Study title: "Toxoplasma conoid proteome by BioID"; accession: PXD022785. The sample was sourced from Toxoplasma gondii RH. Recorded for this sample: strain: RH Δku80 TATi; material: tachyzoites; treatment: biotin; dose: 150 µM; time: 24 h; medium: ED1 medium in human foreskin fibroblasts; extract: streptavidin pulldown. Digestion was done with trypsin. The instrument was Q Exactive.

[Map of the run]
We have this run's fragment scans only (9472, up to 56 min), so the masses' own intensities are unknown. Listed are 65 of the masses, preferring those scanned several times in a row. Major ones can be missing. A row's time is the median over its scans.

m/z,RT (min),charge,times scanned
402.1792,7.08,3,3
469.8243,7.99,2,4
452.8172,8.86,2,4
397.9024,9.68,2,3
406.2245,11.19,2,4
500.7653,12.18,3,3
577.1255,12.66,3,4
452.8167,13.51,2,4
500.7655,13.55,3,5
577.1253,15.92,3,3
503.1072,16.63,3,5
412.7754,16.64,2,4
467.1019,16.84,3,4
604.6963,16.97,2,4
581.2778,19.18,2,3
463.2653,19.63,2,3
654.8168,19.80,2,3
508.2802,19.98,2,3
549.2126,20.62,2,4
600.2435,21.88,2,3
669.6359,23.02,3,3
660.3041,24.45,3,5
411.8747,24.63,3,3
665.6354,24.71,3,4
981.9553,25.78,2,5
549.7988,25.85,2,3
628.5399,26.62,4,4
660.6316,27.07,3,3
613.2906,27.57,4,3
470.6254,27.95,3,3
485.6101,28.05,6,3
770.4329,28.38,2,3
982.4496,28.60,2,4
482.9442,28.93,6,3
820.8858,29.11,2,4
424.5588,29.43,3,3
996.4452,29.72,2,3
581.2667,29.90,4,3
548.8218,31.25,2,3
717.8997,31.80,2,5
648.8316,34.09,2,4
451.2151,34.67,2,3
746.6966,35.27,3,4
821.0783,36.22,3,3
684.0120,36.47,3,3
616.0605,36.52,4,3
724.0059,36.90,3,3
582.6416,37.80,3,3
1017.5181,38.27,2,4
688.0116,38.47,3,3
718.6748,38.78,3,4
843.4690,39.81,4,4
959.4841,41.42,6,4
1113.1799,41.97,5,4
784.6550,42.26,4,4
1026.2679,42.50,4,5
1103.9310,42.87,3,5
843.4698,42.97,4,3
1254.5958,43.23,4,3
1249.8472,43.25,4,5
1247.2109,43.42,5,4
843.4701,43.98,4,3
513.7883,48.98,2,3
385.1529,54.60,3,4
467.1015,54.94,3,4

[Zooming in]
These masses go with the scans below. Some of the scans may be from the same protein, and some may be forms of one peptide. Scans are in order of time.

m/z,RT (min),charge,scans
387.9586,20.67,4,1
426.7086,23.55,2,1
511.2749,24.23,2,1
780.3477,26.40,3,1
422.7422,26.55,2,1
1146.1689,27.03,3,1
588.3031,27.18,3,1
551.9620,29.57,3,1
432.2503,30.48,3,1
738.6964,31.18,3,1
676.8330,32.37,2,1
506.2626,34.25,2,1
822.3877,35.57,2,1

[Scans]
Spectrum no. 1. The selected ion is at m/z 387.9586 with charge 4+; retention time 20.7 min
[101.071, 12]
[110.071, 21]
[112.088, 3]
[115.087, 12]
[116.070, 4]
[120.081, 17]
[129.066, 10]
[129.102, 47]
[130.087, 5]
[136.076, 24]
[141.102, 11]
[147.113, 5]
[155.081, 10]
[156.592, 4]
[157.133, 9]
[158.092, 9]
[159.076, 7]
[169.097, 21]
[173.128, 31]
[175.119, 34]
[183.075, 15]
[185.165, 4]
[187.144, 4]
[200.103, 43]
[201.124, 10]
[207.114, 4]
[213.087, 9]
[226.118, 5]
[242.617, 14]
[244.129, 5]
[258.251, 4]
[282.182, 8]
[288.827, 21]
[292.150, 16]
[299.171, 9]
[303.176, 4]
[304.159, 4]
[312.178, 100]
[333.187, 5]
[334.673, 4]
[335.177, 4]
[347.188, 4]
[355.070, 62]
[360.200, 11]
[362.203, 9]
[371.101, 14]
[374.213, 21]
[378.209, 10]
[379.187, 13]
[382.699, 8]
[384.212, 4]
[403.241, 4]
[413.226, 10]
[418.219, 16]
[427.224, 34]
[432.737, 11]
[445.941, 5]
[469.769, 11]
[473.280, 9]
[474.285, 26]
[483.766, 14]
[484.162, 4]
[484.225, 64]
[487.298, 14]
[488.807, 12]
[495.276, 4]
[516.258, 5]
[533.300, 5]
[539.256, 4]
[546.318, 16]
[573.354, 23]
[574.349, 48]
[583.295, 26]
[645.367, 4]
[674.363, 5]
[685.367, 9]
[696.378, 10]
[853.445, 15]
Peak annotations: 175.119 = y(1) +R, 312.178 = y(2) +H, 156.592 = y(2)^2, 484.225 = y(4) +GD, 242.617 = y(4)^2, 583.295 = y(5) +V, 292.150 = y(5)^2, 696.378 = y(6) +L, 384.212 = y(7)^2 +A, 432.737 = y(8)^2 +P, 288.827 = y(8)^3, 244.129 = b(2) +DK, 853.445 = b(8), 427.224 = b(8)^2, 483.766 = b(9)^2 +L, 533.300 = b(10)^2 +V, 158.092 = y(1)-NH3, 226.118 = b(2)-H2O, 382.699 = b(7)-H2O^2, 418.219 = b(8)-H2O^2, 282.182 = internal PAL, 110.071 = Imm-H, 112.088 = Imm-R-NH3
Leading candidate: DKKPDTPALVGDHR, probability 98%
Protein: Heat shock protein 90, putative (BN1205_014980, A0A0F7UMP6)

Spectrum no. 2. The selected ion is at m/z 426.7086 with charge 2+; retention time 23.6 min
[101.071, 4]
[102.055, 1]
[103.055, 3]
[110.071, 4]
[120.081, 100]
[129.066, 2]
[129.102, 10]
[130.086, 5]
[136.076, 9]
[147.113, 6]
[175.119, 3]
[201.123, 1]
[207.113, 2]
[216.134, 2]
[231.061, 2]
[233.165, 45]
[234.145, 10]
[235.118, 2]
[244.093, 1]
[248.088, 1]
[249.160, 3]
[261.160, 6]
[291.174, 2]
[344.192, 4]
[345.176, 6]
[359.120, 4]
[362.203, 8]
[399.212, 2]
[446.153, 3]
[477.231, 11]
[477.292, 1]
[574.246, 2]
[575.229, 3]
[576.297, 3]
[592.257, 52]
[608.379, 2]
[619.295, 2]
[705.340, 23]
Peak annotations: 147.113 = y(1) +K, 234.145 = y(2) +S, 362.203 = y(3) +Q, 477.231 = y(4) +D, 592.257 = y(5) +D, 705.340 = y(6) +L, 261.160 = b(2) +FL, 129.102 = y(1)-H2O, 130.086 = y(1)-NH3, 216.134 = y(2)-H2O, 344.192 = y(3)-H2O, 345.176 = y(3)-NH3, 574.246 = y(5)-H2O, 575.229 = y(5)-NH3, 233.165 = a(2), 231.061 = internal DD, 244.093 = internal DQ, 359.120 = internal DDQ, 446.153 = internal DDQS, 101.071 = Imm-Q, 120.081 = Imm-F
Leading candidate: FLDDQSK, probability 99%
Protein: Heat shock protein 90, putative (BN1205_014980, A0A0F7UMP6)

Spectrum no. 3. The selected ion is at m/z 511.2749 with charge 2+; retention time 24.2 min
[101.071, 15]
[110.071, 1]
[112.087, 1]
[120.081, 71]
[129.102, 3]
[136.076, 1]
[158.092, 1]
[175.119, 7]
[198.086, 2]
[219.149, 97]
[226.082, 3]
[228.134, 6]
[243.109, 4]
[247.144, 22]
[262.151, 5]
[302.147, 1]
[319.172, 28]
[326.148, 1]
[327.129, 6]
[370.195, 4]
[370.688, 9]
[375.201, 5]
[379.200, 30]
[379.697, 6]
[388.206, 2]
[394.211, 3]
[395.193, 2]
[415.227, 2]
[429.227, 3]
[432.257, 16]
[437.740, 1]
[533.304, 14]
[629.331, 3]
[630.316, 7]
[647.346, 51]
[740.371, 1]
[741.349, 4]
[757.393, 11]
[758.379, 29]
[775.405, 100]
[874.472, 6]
Peak annotations: 175.119 = y(1) +R, 262.151 = y(2) +S, 319.172 = y(3) +G, 432.257 = y(4) +L, 533.304 = y(5) +T, 647.346 = y(6) +N, 775.405 = y(7) +Q, 388.206 = y(7)^2, 874.472 = y(8) +V, 437.740 = y(8)^2, 247.144 = b(2) +FV, 375.201 = b(3) +Q, 158.092 = y(1)-NH3, 302.147 = y(3)-NH3, 415.227 = y(4)-NH3, 629.331 = y(6)-H2O, 630.316 = y(6)-NH3, 757.393 = y(7)-H2O, 758.379 = y(7)-NH3, 379.200 = y(7)-H2O^2, 379.697 = y(7)-NH3^2, 429.227 = y(8)-NH3^2, 219.149 = a(2), 228.134 = internal VQ, 243.109 = internal QN, 101.071 = Imm-Q, 112.087 = Imm-R-NH3, 120.081 = Imm-F
Leading candidate: FVQNTLGSR, probability 99%
Protein: Heat shock protein 90, putative (BN1205_014980, A0A0F7UMP6)

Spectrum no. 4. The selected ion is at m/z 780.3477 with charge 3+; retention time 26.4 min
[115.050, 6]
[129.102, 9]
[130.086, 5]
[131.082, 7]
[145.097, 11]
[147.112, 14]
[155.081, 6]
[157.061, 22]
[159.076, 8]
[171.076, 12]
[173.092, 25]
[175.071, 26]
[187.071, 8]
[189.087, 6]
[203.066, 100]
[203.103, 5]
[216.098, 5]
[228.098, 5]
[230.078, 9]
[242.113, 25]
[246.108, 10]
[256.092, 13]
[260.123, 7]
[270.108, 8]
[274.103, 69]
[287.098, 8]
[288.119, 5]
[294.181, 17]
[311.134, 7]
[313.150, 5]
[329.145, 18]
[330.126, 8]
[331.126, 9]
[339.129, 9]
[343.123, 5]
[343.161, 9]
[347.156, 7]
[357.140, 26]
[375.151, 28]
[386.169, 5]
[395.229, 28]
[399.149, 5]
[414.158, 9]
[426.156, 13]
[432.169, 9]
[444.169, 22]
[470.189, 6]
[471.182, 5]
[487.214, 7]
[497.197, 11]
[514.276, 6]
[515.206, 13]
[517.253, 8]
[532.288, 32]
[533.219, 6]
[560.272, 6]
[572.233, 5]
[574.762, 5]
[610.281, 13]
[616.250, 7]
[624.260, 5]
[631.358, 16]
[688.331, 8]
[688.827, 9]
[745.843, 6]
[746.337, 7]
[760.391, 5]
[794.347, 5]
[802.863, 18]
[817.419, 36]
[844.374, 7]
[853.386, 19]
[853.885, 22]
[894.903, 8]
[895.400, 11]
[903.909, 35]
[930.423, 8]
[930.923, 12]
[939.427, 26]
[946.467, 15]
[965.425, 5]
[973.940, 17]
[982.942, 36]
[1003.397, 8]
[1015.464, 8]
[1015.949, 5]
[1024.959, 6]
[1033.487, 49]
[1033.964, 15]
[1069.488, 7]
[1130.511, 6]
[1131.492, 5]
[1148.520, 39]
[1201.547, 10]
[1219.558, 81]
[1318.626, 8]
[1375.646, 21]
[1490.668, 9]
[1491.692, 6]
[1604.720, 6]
Peak annotations: 147.112 = y(1) +K, 294.181 = y(2) +F, 395.229 = y(3) +T, 532.288 = y(4) +H, 631.358 = y(5) +V, 760.391 = y(6) +E, 817.419 = y(7) +G, 946.467 = y(8) +E, 1033.487 = y(9) +S, 517.253 = y(9)^2, 1148.520 = y(10) +D, 574.762 = y(10)^2, 1219.558 = y(11) +A, 610.281 = y(11)^2, 1318.626 = y(12) +V, 1375.646 = y(13) +G, 688.331 = y(13)^2, 1490.668 = y(14) +D, 745.843 = y(14)^2, 1604.720 = y(15) +N, 802.863 = y(15)^2, 853.386 = y(16)^2 +T, 903.909 = y(17)^2 +T, 939.427 = y(18)^2 +A, 982.942 = y(19)^2 +S, 203.066 = b(2) +SD, 274.103 = b(3) +A, 375.151 = b(4) +T, 533.219 = b(6) +SA, 129.102 = y(1)-H2O, 130.086 = y(1)-NH3, 514.276 = y(4)-H2O, 1130.511 = y(10)-H2O, 1131.492 = y(10)-NH3, 1201.547 = y(11)-H2O, 794.347 = y(15)-NH3^2, 844.374 = y(16)-H2O^2, 894.903 = y(17)-H2O^2, 895.400 = y(17)-NH3^2, 930.423 = y(18)-H2O^2, 930.923 = y(18)-NH3^2, 973.940 = y(19)-H2O^2, 1024.959 = y(20)-NH3^2, 256.092 = b(3)-H2O, 357.140 = b(4)-H2O, 444.169 = b(5)-H2O, 515.206 = b(6)-H2O, 616.250 = b(7)-H2O, 1003.397 = b(11)-H2O, 175.071 = a(2), 246.108 = a(3), 347.156 = a(4), 131.082 = internal SA-CO, 145.097 = internal AT-CO, 155.081 = internal AT-H2O, 159.076 = internal SA, 171.076 = internal TS-H2O, 173.092 = internal AT, 187.071 = internal DA, 189.087 = internal TS, 203.103 = internal TT, 216.098 = internal TN, 230.078 = internal ND, 242.113 = internal ATS-H2O, 260.123 = internal ATS, 270.108 = internal DAT-H2O, 287.098 = internal NDG, 288.119 = internal DAT, 331.126 = internal TND, 343.161 = internal DGVA, 386.169 = internal NDGV, 432.169 = internal TTND, 688.827 = y(13)^2 iso1, 853.885 = y(16)^2 iso1
Leading candidate: SDATSATTNDGVADSEGEVHTFK, probability 99%
Protein: Heat shock protein 90, putative (BN1205_014980, A0A0F7UMP6)

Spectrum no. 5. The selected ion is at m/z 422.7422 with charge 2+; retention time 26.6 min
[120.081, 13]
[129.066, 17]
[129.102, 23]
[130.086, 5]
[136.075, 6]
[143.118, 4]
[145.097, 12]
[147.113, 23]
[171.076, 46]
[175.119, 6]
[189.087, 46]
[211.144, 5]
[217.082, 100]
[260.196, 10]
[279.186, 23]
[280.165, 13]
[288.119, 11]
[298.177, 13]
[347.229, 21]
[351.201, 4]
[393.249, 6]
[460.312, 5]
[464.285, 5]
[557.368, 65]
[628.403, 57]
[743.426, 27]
Peak annotations: 147.113 = y(1) +K, 260.196 = y(2) +I, 347.229 = y(3) +S, 460.312 = y(4) +L, 557.368 = y(5) +P, 279.186 = y(5)^2, 628.403 = y(6) +A, 743.426 = y(7) +D, 217.082 = b(2) +TD, 288.119 = b(3) +A, 129.102 = y(1)-H2O, 130.086 = y(1)-NH3, 189.087 = a(2), 211.144 = internal PL, 280.165 = internal PLS-H2O, 298.177 = internal PLS
Leading candidate: TDAPLSIK, probability 99%
Protein: Heat shock protein 90, putative (BN1205_014980, A0A0F7UMP6)

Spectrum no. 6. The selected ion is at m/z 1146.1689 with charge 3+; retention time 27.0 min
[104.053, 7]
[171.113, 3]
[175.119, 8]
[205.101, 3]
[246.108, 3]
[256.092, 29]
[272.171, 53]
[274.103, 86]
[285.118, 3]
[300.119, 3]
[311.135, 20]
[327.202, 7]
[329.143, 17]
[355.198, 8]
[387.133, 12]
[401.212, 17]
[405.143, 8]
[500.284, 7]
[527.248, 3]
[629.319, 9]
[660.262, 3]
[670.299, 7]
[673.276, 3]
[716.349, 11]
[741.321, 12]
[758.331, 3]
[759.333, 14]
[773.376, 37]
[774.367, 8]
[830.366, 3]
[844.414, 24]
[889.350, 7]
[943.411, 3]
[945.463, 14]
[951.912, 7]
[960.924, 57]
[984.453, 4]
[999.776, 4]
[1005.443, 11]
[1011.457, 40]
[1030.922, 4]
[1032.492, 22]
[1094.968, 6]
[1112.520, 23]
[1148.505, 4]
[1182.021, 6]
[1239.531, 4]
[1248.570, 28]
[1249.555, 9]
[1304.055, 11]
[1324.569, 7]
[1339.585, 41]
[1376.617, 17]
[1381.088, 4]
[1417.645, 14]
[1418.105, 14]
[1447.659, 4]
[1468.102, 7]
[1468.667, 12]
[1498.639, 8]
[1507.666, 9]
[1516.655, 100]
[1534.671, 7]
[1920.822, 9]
Peak annotations: 175.119 = y(1) +R, 272.171 = y(2) +P, 401.212 = y(3) +E, 500.284 = y(4) +V, 629.319 = y(5) +E, 716.349 = y(6) +S, 773.376 = y(7) +G, 844.414 = y(8) +A, 945.463 = y(9) +T, 1032.492 = y(10) +S, 1248.570 = y(12) +TD, 1376.617 = y(13) +Q, 1447.659 = y(14) +A, 1534.671 = y(15) +S, 1920.822 = y(19), 960.924 = y(19)^2, 1182.021 = y(23)^2, 1239.531 = y(24)^2 +D, 1304.055 = y(25)^2 +E, 1339.585 = y(26)^2 +A, 1417.645 = y(28)^2 +GV, 274.103 = b(3) +GDT, 405.143 = b(4) +M, 660.262 = b(7) +PTG, 759.333 = b(8) +V, 830.366 = b(9) +A, 1516.655 = b(15), 951.912 = b(19)^2, 1030.922 = b(21)^2 +SA, 1094.968 = b(22)^2 +Q, 1507.666 = y(30)-H2O^2, 256.092 = b(3)-H2O, 387.133 = b(4)-H2O, 741.321 = b(8)-H2O, 1498.639 = b(15)-H2O, 246.108 = a(3), 171.113 = internal VA, 300.119 = internal PDS, 355.198 = internal PTGV, 104.053 = Imm-M
Leading candidate: GDTMPTGVAEDDKAQPDSSSAQTDSTAGSEVEPR, probability 99%
Protein: Heat shock protein 90, putative (BN1205_014980, A0A0F7UMP6)

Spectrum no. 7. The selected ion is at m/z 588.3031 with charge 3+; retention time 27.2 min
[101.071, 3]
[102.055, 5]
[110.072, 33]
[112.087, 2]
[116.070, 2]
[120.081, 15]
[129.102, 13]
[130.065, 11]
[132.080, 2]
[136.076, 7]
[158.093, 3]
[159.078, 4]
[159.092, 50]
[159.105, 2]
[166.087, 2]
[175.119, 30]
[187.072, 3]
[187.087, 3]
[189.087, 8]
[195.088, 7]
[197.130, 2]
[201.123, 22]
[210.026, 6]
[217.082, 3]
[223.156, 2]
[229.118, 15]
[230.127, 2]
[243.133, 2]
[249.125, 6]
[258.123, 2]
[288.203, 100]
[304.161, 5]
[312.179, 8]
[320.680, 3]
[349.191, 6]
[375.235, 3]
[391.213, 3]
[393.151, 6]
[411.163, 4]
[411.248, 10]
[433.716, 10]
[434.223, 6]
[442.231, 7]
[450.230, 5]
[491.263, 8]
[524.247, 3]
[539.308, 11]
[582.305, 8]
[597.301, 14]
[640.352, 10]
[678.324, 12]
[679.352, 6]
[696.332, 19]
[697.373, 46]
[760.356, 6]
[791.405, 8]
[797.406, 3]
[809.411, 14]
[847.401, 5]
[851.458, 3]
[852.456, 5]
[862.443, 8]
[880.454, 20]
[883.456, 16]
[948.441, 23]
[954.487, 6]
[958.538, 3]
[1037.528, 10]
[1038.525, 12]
Peak annotations: 175.119 = y(1) +R, 312.179 = y(2) +H, 411.248 = y(3) +V, 539.308 = y(4) +Q, 640.352 = y(5) +T, 320.680 = y(5)^2, 697.373 = y(6) +G, 349.191 = y(6)^2, 883.456 = y(7) +W, 442.231 = y(7)^2, 954.487 = y(8) +A, 187.072 = b(2) +EG, 411.163 = b(4) +SH, 524.247 = b(5) +I, 696.332 = b(7) +TA, 809.411 = b(8) +I, 880.454 = b(9) +A, 158.093 = y(1)-NH3, 433.716 = y(7)-NH3^2, 393.151 = b(4)-H2O, 678.324 = b(7)-H2O, 791.405 = b(8)-H2O, 862.443 = b(9)-H2O, 102.055 = a(1), 159.078 = a(2), 852.456 = a(9), 582.305 = p-H2O^3, 230.127 = internal AW-CO, 258.123 = internal AW, 101.071 = Imm-Q, 110.072 = Imm-H, 112.087 = Imm-R-NH3, 159.092 = Imm-W
Leading candidate: EGSHITAIAWGTQVHR, probability 99%
Protein: 3-methyl-2-oxobutanoate dehydrogenase (2-methylpropanoyl-transferring) (BN1205_099490, B9PIV3)
Probable second peptide in the scan: VETSYFSSTR (2+), giving 229.118 = b(2), 450.230 = y(4), 597.301 = y(5), 847.401 = y(7), 948.441 = y(8)

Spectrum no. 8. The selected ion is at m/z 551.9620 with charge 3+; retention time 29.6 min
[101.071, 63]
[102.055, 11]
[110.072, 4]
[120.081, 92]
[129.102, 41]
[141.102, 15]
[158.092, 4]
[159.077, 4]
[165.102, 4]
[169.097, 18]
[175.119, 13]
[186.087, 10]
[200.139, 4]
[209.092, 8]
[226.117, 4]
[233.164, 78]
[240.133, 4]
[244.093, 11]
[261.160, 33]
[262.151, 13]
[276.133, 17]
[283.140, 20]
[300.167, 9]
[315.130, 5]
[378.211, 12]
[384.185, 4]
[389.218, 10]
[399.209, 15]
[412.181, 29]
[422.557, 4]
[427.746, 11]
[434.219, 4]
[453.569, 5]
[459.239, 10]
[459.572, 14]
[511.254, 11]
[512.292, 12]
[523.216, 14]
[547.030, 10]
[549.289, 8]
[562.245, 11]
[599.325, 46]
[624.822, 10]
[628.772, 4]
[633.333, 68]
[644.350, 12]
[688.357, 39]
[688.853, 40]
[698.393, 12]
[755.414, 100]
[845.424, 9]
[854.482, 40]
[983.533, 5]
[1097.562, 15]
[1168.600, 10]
Peak annotations: 175.119 = y(1) +R, 262.151 = y(2) +S, 399.209 = y(3) +H, 512.292 = y(4) +L, 599.325 = y(5) +S, 300.167 = y(5)^2, 698.393 = y(6) +V, 755.414 = y(7) +G, 378.211 = y(7)^2, 854.482 = y(8) +V, 427.746 = y(8)^2, 983.533 = y(9) +E, 1097.562 = y(10) +N, 549.289 = y(10)^2, 1168.600 = y(11) +A, 633.333 = y(12)^2 +P, 422.557 = y(12)^3, 261.160 = b(2) +LF, 389.218 = b(3) +Q, 158.092 = y(1)-NH3, 624.822 = y(12)-NH3^2, 688.853 = y(13)-NH3^2, 688.357 = b(13)-NH3^2, 233.164 = a(2), 141.102 = internal PA-CO, 169.097 = internal PA, 186.087 = internal AN, 226.117 = internal QP, 244.093 = internal NE, 276.133 = internal FQ, 283.140 = internal PAN, 315.130 = internal ANE, 412.181 = internal PANE, 511.254 = internal PANEV, 101.071 = Imm-Q, 102.055 = Imm-E, 110.072 = Imm-H, 120.081 = Imm-F
Leading candidate: LFQPANEVGVSLHSR, probability 99%
Protein: Heat shock protein 90, putative (BN1205_014980, A0A0F7UMP6)

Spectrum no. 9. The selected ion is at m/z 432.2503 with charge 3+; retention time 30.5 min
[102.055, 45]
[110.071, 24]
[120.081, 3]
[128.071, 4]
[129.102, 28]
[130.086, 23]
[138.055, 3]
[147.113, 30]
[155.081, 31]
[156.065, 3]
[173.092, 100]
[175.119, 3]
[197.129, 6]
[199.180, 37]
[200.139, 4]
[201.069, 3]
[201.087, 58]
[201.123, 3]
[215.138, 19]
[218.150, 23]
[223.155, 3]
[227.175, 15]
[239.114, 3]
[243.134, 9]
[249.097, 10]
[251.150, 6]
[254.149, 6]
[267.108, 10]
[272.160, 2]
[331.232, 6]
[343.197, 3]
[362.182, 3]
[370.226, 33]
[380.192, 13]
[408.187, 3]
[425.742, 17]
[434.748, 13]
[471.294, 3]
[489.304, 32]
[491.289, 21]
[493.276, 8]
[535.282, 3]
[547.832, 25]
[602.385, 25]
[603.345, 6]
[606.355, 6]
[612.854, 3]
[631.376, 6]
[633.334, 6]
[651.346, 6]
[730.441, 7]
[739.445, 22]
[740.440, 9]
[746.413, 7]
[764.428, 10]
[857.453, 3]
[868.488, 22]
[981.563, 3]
Peak annotations: 147.113 = y(1) +K, 218.150 = y(2) +A, 331.232 = y(3) +I, 489.304 = y(5) +GT, 602.385 = y(6) +L, 739.445 = y(7) +H, 370.226 = y(7)^2, 868.488 = y(8) +E, 434.748 = y(8)^2, 981.563 = y(9) +L, 491.289 = y(9)^2, 547.832 = y(10)^2 +L, 201.087 = b(2) +AE, 129.102 = y(1)-H2O, 130.086 = y(1)-NH3, 200.139 = y(2)-H2O, 201.123 = y(2)-NH3, 471.294 = y(5)-H2O, 425.742 = y(8)-H2O^2, 603.345 = y(11)-H2O^2, 173.092 = a(2), 197.129 = internal TI-H2O, 199.180 = internal LL-CO, 215.138 = internal TI, 223.155 = internal HL-CO, 227.175 = internal LL, 239.114 = internal EH-CO, 243.134 = internal EL, 249.097 = internal EH-H2O, 251.150 = internal HL, 254.149 = internal LGT-H2O, 267.108 = internal EH, 272.160 = internal LGT, 343.197 = internal GTIA, 362.182 = internal LEH-H2O, 380.192 = internal LEH, 493.276 = internal LLEH, 102.055 = Imm-E, 110.071 = Imm-H
Leading candidate: AELLEHLGTIAK, probability 99%
Protein: Heat shock protein 90, putative (BN1205_014980, A0A0F7UMP6)

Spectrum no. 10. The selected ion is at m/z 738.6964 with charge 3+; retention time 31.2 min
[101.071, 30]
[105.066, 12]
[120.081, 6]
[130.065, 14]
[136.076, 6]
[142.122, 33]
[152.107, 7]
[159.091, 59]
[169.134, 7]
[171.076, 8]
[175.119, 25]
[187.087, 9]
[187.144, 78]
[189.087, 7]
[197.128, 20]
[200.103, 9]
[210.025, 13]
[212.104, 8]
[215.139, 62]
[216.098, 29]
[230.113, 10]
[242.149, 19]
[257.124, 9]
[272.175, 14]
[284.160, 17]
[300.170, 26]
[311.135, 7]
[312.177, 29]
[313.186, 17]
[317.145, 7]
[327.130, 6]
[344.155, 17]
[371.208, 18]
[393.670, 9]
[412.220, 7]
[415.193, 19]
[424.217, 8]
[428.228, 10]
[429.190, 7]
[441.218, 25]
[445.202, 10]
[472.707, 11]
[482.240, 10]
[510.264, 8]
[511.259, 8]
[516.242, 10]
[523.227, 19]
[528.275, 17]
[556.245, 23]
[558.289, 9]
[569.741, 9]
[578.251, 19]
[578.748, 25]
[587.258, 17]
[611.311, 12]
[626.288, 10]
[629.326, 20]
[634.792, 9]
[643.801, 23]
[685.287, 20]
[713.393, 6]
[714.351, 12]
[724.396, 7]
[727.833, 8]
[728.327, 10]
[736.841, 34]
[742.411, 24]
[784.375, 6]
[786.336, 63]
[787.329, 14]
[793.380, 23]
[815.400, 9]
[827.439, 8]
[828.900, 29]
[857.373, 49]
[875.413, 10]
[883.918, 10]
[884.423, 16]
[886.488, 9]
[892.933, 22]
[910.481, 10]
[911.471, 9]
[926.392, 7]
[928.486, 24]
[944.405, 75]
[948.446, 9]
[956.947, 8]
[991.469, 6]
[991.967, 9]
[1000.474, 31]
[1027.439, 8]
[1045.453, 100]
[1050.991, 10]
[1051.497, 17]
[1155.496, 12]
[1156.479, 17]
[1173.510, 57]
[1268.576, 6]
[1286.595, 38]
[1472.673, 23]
Peak annotations: 175.119 = y(1) +R, 312.177 = y(2) +H, 441.218 = y(3) +E, 556.245 = y(4) +D, 685.287 = y(5) +E, 786.336 = y(6) +T, 393.670 = y(6)^2, 857.373 = y(7) +A, 429.190 = y(7)^2, 944.405 = y(8) +S, 472.707 = y(8)^2, 1045.453 = y(9) +T, 523.227 = y(9)^2, 1173.510 = y(10) +Q, 587.258 = y(10)^2, 1286.595 = y(11) +L, 643.801 = y(11)^2, 1472.673 = y(12) +W, 736.841 = y(12)^2, 793.380 = y(13)^2 +L, 828.900 = y(14)^2 +A, 892.933 = y(15)^2 +Q, 1000.474 = y(17)^2 +SQ, 1050.991 = y(18)^2 +T, 215.139 = b(2) +IT, 558.289 = b(5) +SQQ, 629.326 = b(6) +A, 742.411 = b(7) +L, 928.486 = b(8) +W, 926.392 = y(8)-H2O, 1027.439 = y(9)-H2O, 1155.496 = y(10)-H2O, 1156.479 = y(10)-NH3, 578.251 = y(10)-H2O^2, 578.748 = y(10)-NH3^2, 1268.576 = y(11)-H2O, 634.792 = y(11)-H2O^2, 727.833 = y(12)-H2O^2, 728.327 = y(12)-NH3^2, 784.375 = y(13)-H2O^2, 883.918 = y(15)-H2O^2, 884.423 = y(15)-NH3^2, 948.446 = y(16)-NH3^2, 991.469 = y(17)-H2O^2, 991.967 = y(17)-NH3^2, 197.128 = b(2)-H2O, 284.160 = b(3)-H2O, 412.220 = b(4)-H2O, 611.311 = b(6)-H2O, 724.396 = b(7)-H2O, 910.481 = b(8)-H2O, 187.144 = a(2), 171.076 = internal TS-H2O, 189.087 = internal TS, 200.103 = internal QA, 212.104 = internal QT-H2O, 216.098 = internal SQ, 230.113 = internal QT, 242.149 = internal LQ, 257.124 = internal QQ, 272.175 = internal LW-CO, 300.170 = internal LW, 313.186 = internal QAL, 317.145 = internal TSQ, 344.155 = internal SQQ, 371.208 = internal ALW, 415.193 = internal SQQA, 428.228 = internal WLQ, 445.202 = internal TSQQ, 101.071 = Imm-Q, 159.091 = Imm-W, 1051.497 = y(18)^2 iso1
Leading candidate: ITSQQALWLQTSATEDEHR, probability 99%
Protein: Heat shock protein 90, putative (BN1205_014980, A0A0F7UMP6)

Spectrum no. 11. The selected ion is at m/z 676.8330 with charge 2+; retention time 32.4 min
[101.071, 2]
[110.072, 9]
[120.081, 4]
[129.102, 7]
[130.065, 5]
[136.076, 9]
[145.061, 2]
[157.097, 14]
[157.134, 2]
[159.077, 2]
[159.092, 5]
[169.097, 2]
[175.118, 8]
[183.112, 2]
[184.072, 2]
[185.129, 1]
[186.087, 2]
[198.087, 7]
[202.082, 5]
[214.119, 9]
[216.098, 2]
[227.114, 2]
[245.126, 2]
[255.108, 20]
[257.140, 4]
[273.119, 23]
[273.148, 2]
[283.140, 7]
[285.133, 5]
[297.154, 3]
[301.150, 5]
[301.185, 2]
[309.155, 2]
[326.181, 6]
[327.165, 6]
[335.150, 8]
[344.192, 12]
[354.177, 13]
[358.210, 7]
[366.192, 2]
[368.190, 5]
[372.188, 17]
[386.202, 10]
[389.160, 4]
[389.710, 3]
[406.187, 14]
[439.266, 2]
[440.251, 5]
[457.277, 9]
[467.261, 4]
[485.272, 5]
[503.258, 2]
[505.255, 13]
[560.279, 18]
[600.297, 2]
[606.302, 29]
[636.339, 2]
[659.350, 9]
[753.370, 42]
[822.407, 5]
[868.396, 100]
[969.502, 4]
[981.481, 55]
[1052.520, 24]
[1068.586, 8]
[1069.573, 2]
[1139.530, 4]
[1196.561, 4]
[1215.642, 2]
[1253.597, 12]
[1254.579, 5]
Peak annotations: 175.118 = y(1) +R, 335.150 = y(2) +C[Carbamidomethyl], 406.187 = y(3) +A, 505.255 = y(4) +V, 606.302 = y(5) +T, 753.370 = y(6) +F, 868.396 = y(7) +D, 981.481 = y(8) +I, 1052.520 = y(9) +A, 1196.561 = y(11) +GS, 1253.597 = y(12) +G, 157.097 = b(2) +VG, 214.119 = b(3) +G, 301.150 = b(4) +S, 372.188 = b(5) +A, 485.272 = b(6) +I, 600.297 = b(7) +D, 389.160 = y(3)-NH3, 283.140 = b(4)-H2O, 354.177 = b(5)-H2O, 467.261 = b(6)-H2O, 129.102 = a(2), 344.192 = a(5), 457.277 = a(6), 145.061 = internal GS, 157.134 = internal AI-CO, 159.077 = internal SA, 184.072 = internal GGS-H2O, 185.129 = internal AI, 198.087 = internal GSA-H2O, 202.082 = internal GGS, 216.098 = internal GSA, 273.119 = internal GGSA, 120.081 = Imm-F
Leading candidate: VGGSAIDFTVAC[Carbamidomethyl]R, probability 99%
Protein: 3-methyl-2-oxobutanoate dehydrogenase (2-methylpropanoyl-transferring) (BN1205_099490, B9PIV3)

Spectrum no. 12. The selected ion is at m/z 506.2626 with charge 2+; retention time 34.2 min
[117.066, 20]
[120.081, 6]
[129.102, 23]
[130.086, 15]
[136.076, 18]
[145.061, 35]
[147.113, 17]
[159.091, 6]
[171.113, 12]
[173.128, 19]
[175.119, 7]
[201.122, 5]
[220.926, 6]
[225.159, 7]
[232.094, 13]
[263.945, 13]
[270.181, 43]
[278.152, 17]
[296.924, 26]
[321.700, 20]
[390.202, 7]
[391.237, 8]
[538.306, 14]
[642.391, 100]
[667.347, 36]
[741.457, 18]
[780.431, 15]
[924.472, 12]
Peak annotations: 147.113 = y(1) +K, 278.152 = y(2) +M, 391.237 = y(3) +L, 538.306 = y(4) +F, 667.347 = y(5) +E, 780.431 = y(6) +L, 145.061 = b(2) +SG, 232.094 = b(3) +S, 129.102 = y(1)-H2O, 130.086 = y(1)-NH3, 117.066 = a(2), 390.202 = internal LEF, 120.081 = Imm-F
Leading candidate: SGSLEFLMK, probability 99%
Protein: Heat shock protein 90, putative (BN1205_014980, A0A0F7UMP6)

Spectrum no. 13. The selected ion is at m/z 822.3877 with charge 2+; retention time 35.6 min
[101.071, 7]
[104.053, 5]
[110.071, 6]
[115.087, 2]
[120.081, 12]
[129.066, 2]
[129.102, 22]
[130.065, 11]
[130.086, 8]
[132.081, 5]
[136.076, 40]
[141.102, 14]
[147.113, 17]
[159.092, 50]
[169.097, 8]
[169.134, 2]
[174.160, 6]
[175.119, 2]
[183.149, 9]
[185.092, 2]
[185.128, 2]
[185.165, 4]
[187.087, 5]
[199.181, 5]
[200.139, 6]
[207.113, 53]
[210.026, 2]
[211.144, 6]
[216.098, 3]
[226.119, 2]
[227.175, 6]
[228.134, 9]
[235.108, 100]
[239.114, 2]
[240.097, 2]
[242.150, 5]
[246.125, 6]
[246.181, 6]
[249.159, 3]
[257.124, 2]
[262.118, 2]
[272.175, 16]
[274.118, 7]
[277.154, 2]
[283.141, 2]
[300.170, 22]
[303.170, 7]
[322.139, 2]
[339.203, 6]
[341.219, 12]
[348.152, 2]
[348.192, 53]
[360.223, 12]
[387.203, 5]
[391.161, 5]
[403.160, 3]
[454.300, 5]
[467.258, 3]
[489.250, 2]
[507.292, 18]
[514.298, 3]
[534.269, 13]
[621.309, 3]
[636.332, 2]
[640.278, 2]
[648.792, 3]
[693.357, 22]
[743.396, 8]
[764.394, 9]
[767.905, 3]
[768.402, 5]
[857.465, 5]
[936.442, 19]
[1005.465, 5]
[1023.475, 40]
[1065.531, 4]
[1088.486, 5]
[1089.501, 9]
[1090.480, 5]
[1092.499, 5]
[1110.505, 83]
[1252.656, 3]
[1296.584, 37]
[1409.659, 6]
Peak annotations: 147.113 = y(1) +K, 246.181 = y(2) +V, 360.223 = y(3) +N, 507.292 = y(4) +F, 636.332 = y(5) +E, 693.357 = y(6) +G, 764.394 = y(7) +A, 936.442 = y(9) +DG, 1023.475 = y(10) +S, 1110.505 = y(11) +S, 1296.584 = y(12) +W, 648.792 = y(12)^2, 1409.659 = y(13) +L, 235.108 = b(2) +AY, 348.192 = b(3) +L, 534.269 = b(4) +W, 621.309 = b(5) +S, 129.102 = y(1)-H2O, 130.086 = y(1)-NH3, 1005.465 = y(10)-H2O, 1092.499 = y(11)-H2O, 640.278 = y(12)-NH3^2, 207.113 = a(2), 101.071 = internal GA-CO, 129.066 = internal GA, 246.125 = internal WS-CO, 249.159 = internal YL-CO, 262.118 = internal FN, 272.175 = internal LW-CO, 274.118 = internal WS, 277.154 = internal YL, 300.170 = internal LW, 387.203 = internal LWS, 391.161 = internal EFN, 120.081 = Imm-F, 136.076 = Imm-Y, 159.092 = Imm-W
Leading candidate: AYLWSSDGAGEFNVK, probability 99%
Protein: Heat shock protein 90, putative (BN1205_014980, A0A0F7UMP6)

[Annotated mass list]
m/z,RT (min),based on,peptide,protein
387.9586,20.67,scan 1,DKKPDTPALVGDHR,"Heat shock protein 90, putative (A0A0F7UMP6)"
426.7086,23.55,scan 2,FLDDQSK,"Heat shock protein 90, putative (A0A0F7UMP6)"
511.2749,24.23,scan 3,FVQNTLGSR,"Heat shock protein 90, putative (A0A0F7UMP6)"
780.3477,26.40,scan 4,SDATSATTNDGVADSEGEVHTFK,"Heat shock protein 90, putative (A0A0F7UMP6)"
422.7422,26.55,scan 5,TDAPLSIK,"Heat shock protein 90, putative (A0A0F7UMP6)"
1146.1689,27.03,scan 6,GDTMPTGVAEDDKAQPDSSSAQTDSTAGSEVEPR,"Heat shock protein 90, putative (A0A0F7UMP6)"
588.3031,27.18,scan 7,EGSHITAIAWGTQVHR,3-methyl-2-oxobutanoate dehydrogenase (2-methylpropanoyl-transferring) (B9PIV3)
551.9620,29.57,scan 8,LFQPANEVGVSLHSR,"Heat shock protein 90, putative (A0A0F7UMP6)"
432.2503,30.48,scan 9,AELLEHLGTIAK,"Heat shock protein 90, putative (A0A0F7UMP6)"
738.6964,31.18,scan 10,ITSQQALWLQTSATEDEHR,"Heat shock protein 90, putative (A0A0F7UMP6)"
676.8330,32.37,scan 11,VGGSAIDFTVAC[Carbamidomethyl]R,3-methyl-2-oxobutanoate dehydrogenase (2-methylpropanoyl-transferring) (B9PIV3)
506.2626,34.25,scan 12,SGSLEFLMK,"Heat shock protein 90, putative (A0A0F7UMP6)"
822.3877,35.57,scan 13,AYLWSSDGAGEFNVK,"Heat shock protein 90, putative (A0A0F7UMP6)"

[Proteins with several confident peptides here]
- Scans 1, 2, 3, 4, 5, 6, 8, 9, 10, 12 and 13: 11 peptides of Heat shock protein 90, putative (BN1205_014980, A0A0F7UMP6). These scans cover residues 142-164, 245-265, 305-319, 381-399, 421-428, 441-455, 512-518, 659-672, 678-686 and 816-849 of its 861 residues.
- Scans 7 and 11: 2 peptides of 3-methyl-2-oxobutanoate dehydrogenase (2-methylpropanoyl-transferring) (BN1205_099490, B9PIV3). These scans cover residues 76-88 and 300-315 of its 423 residues.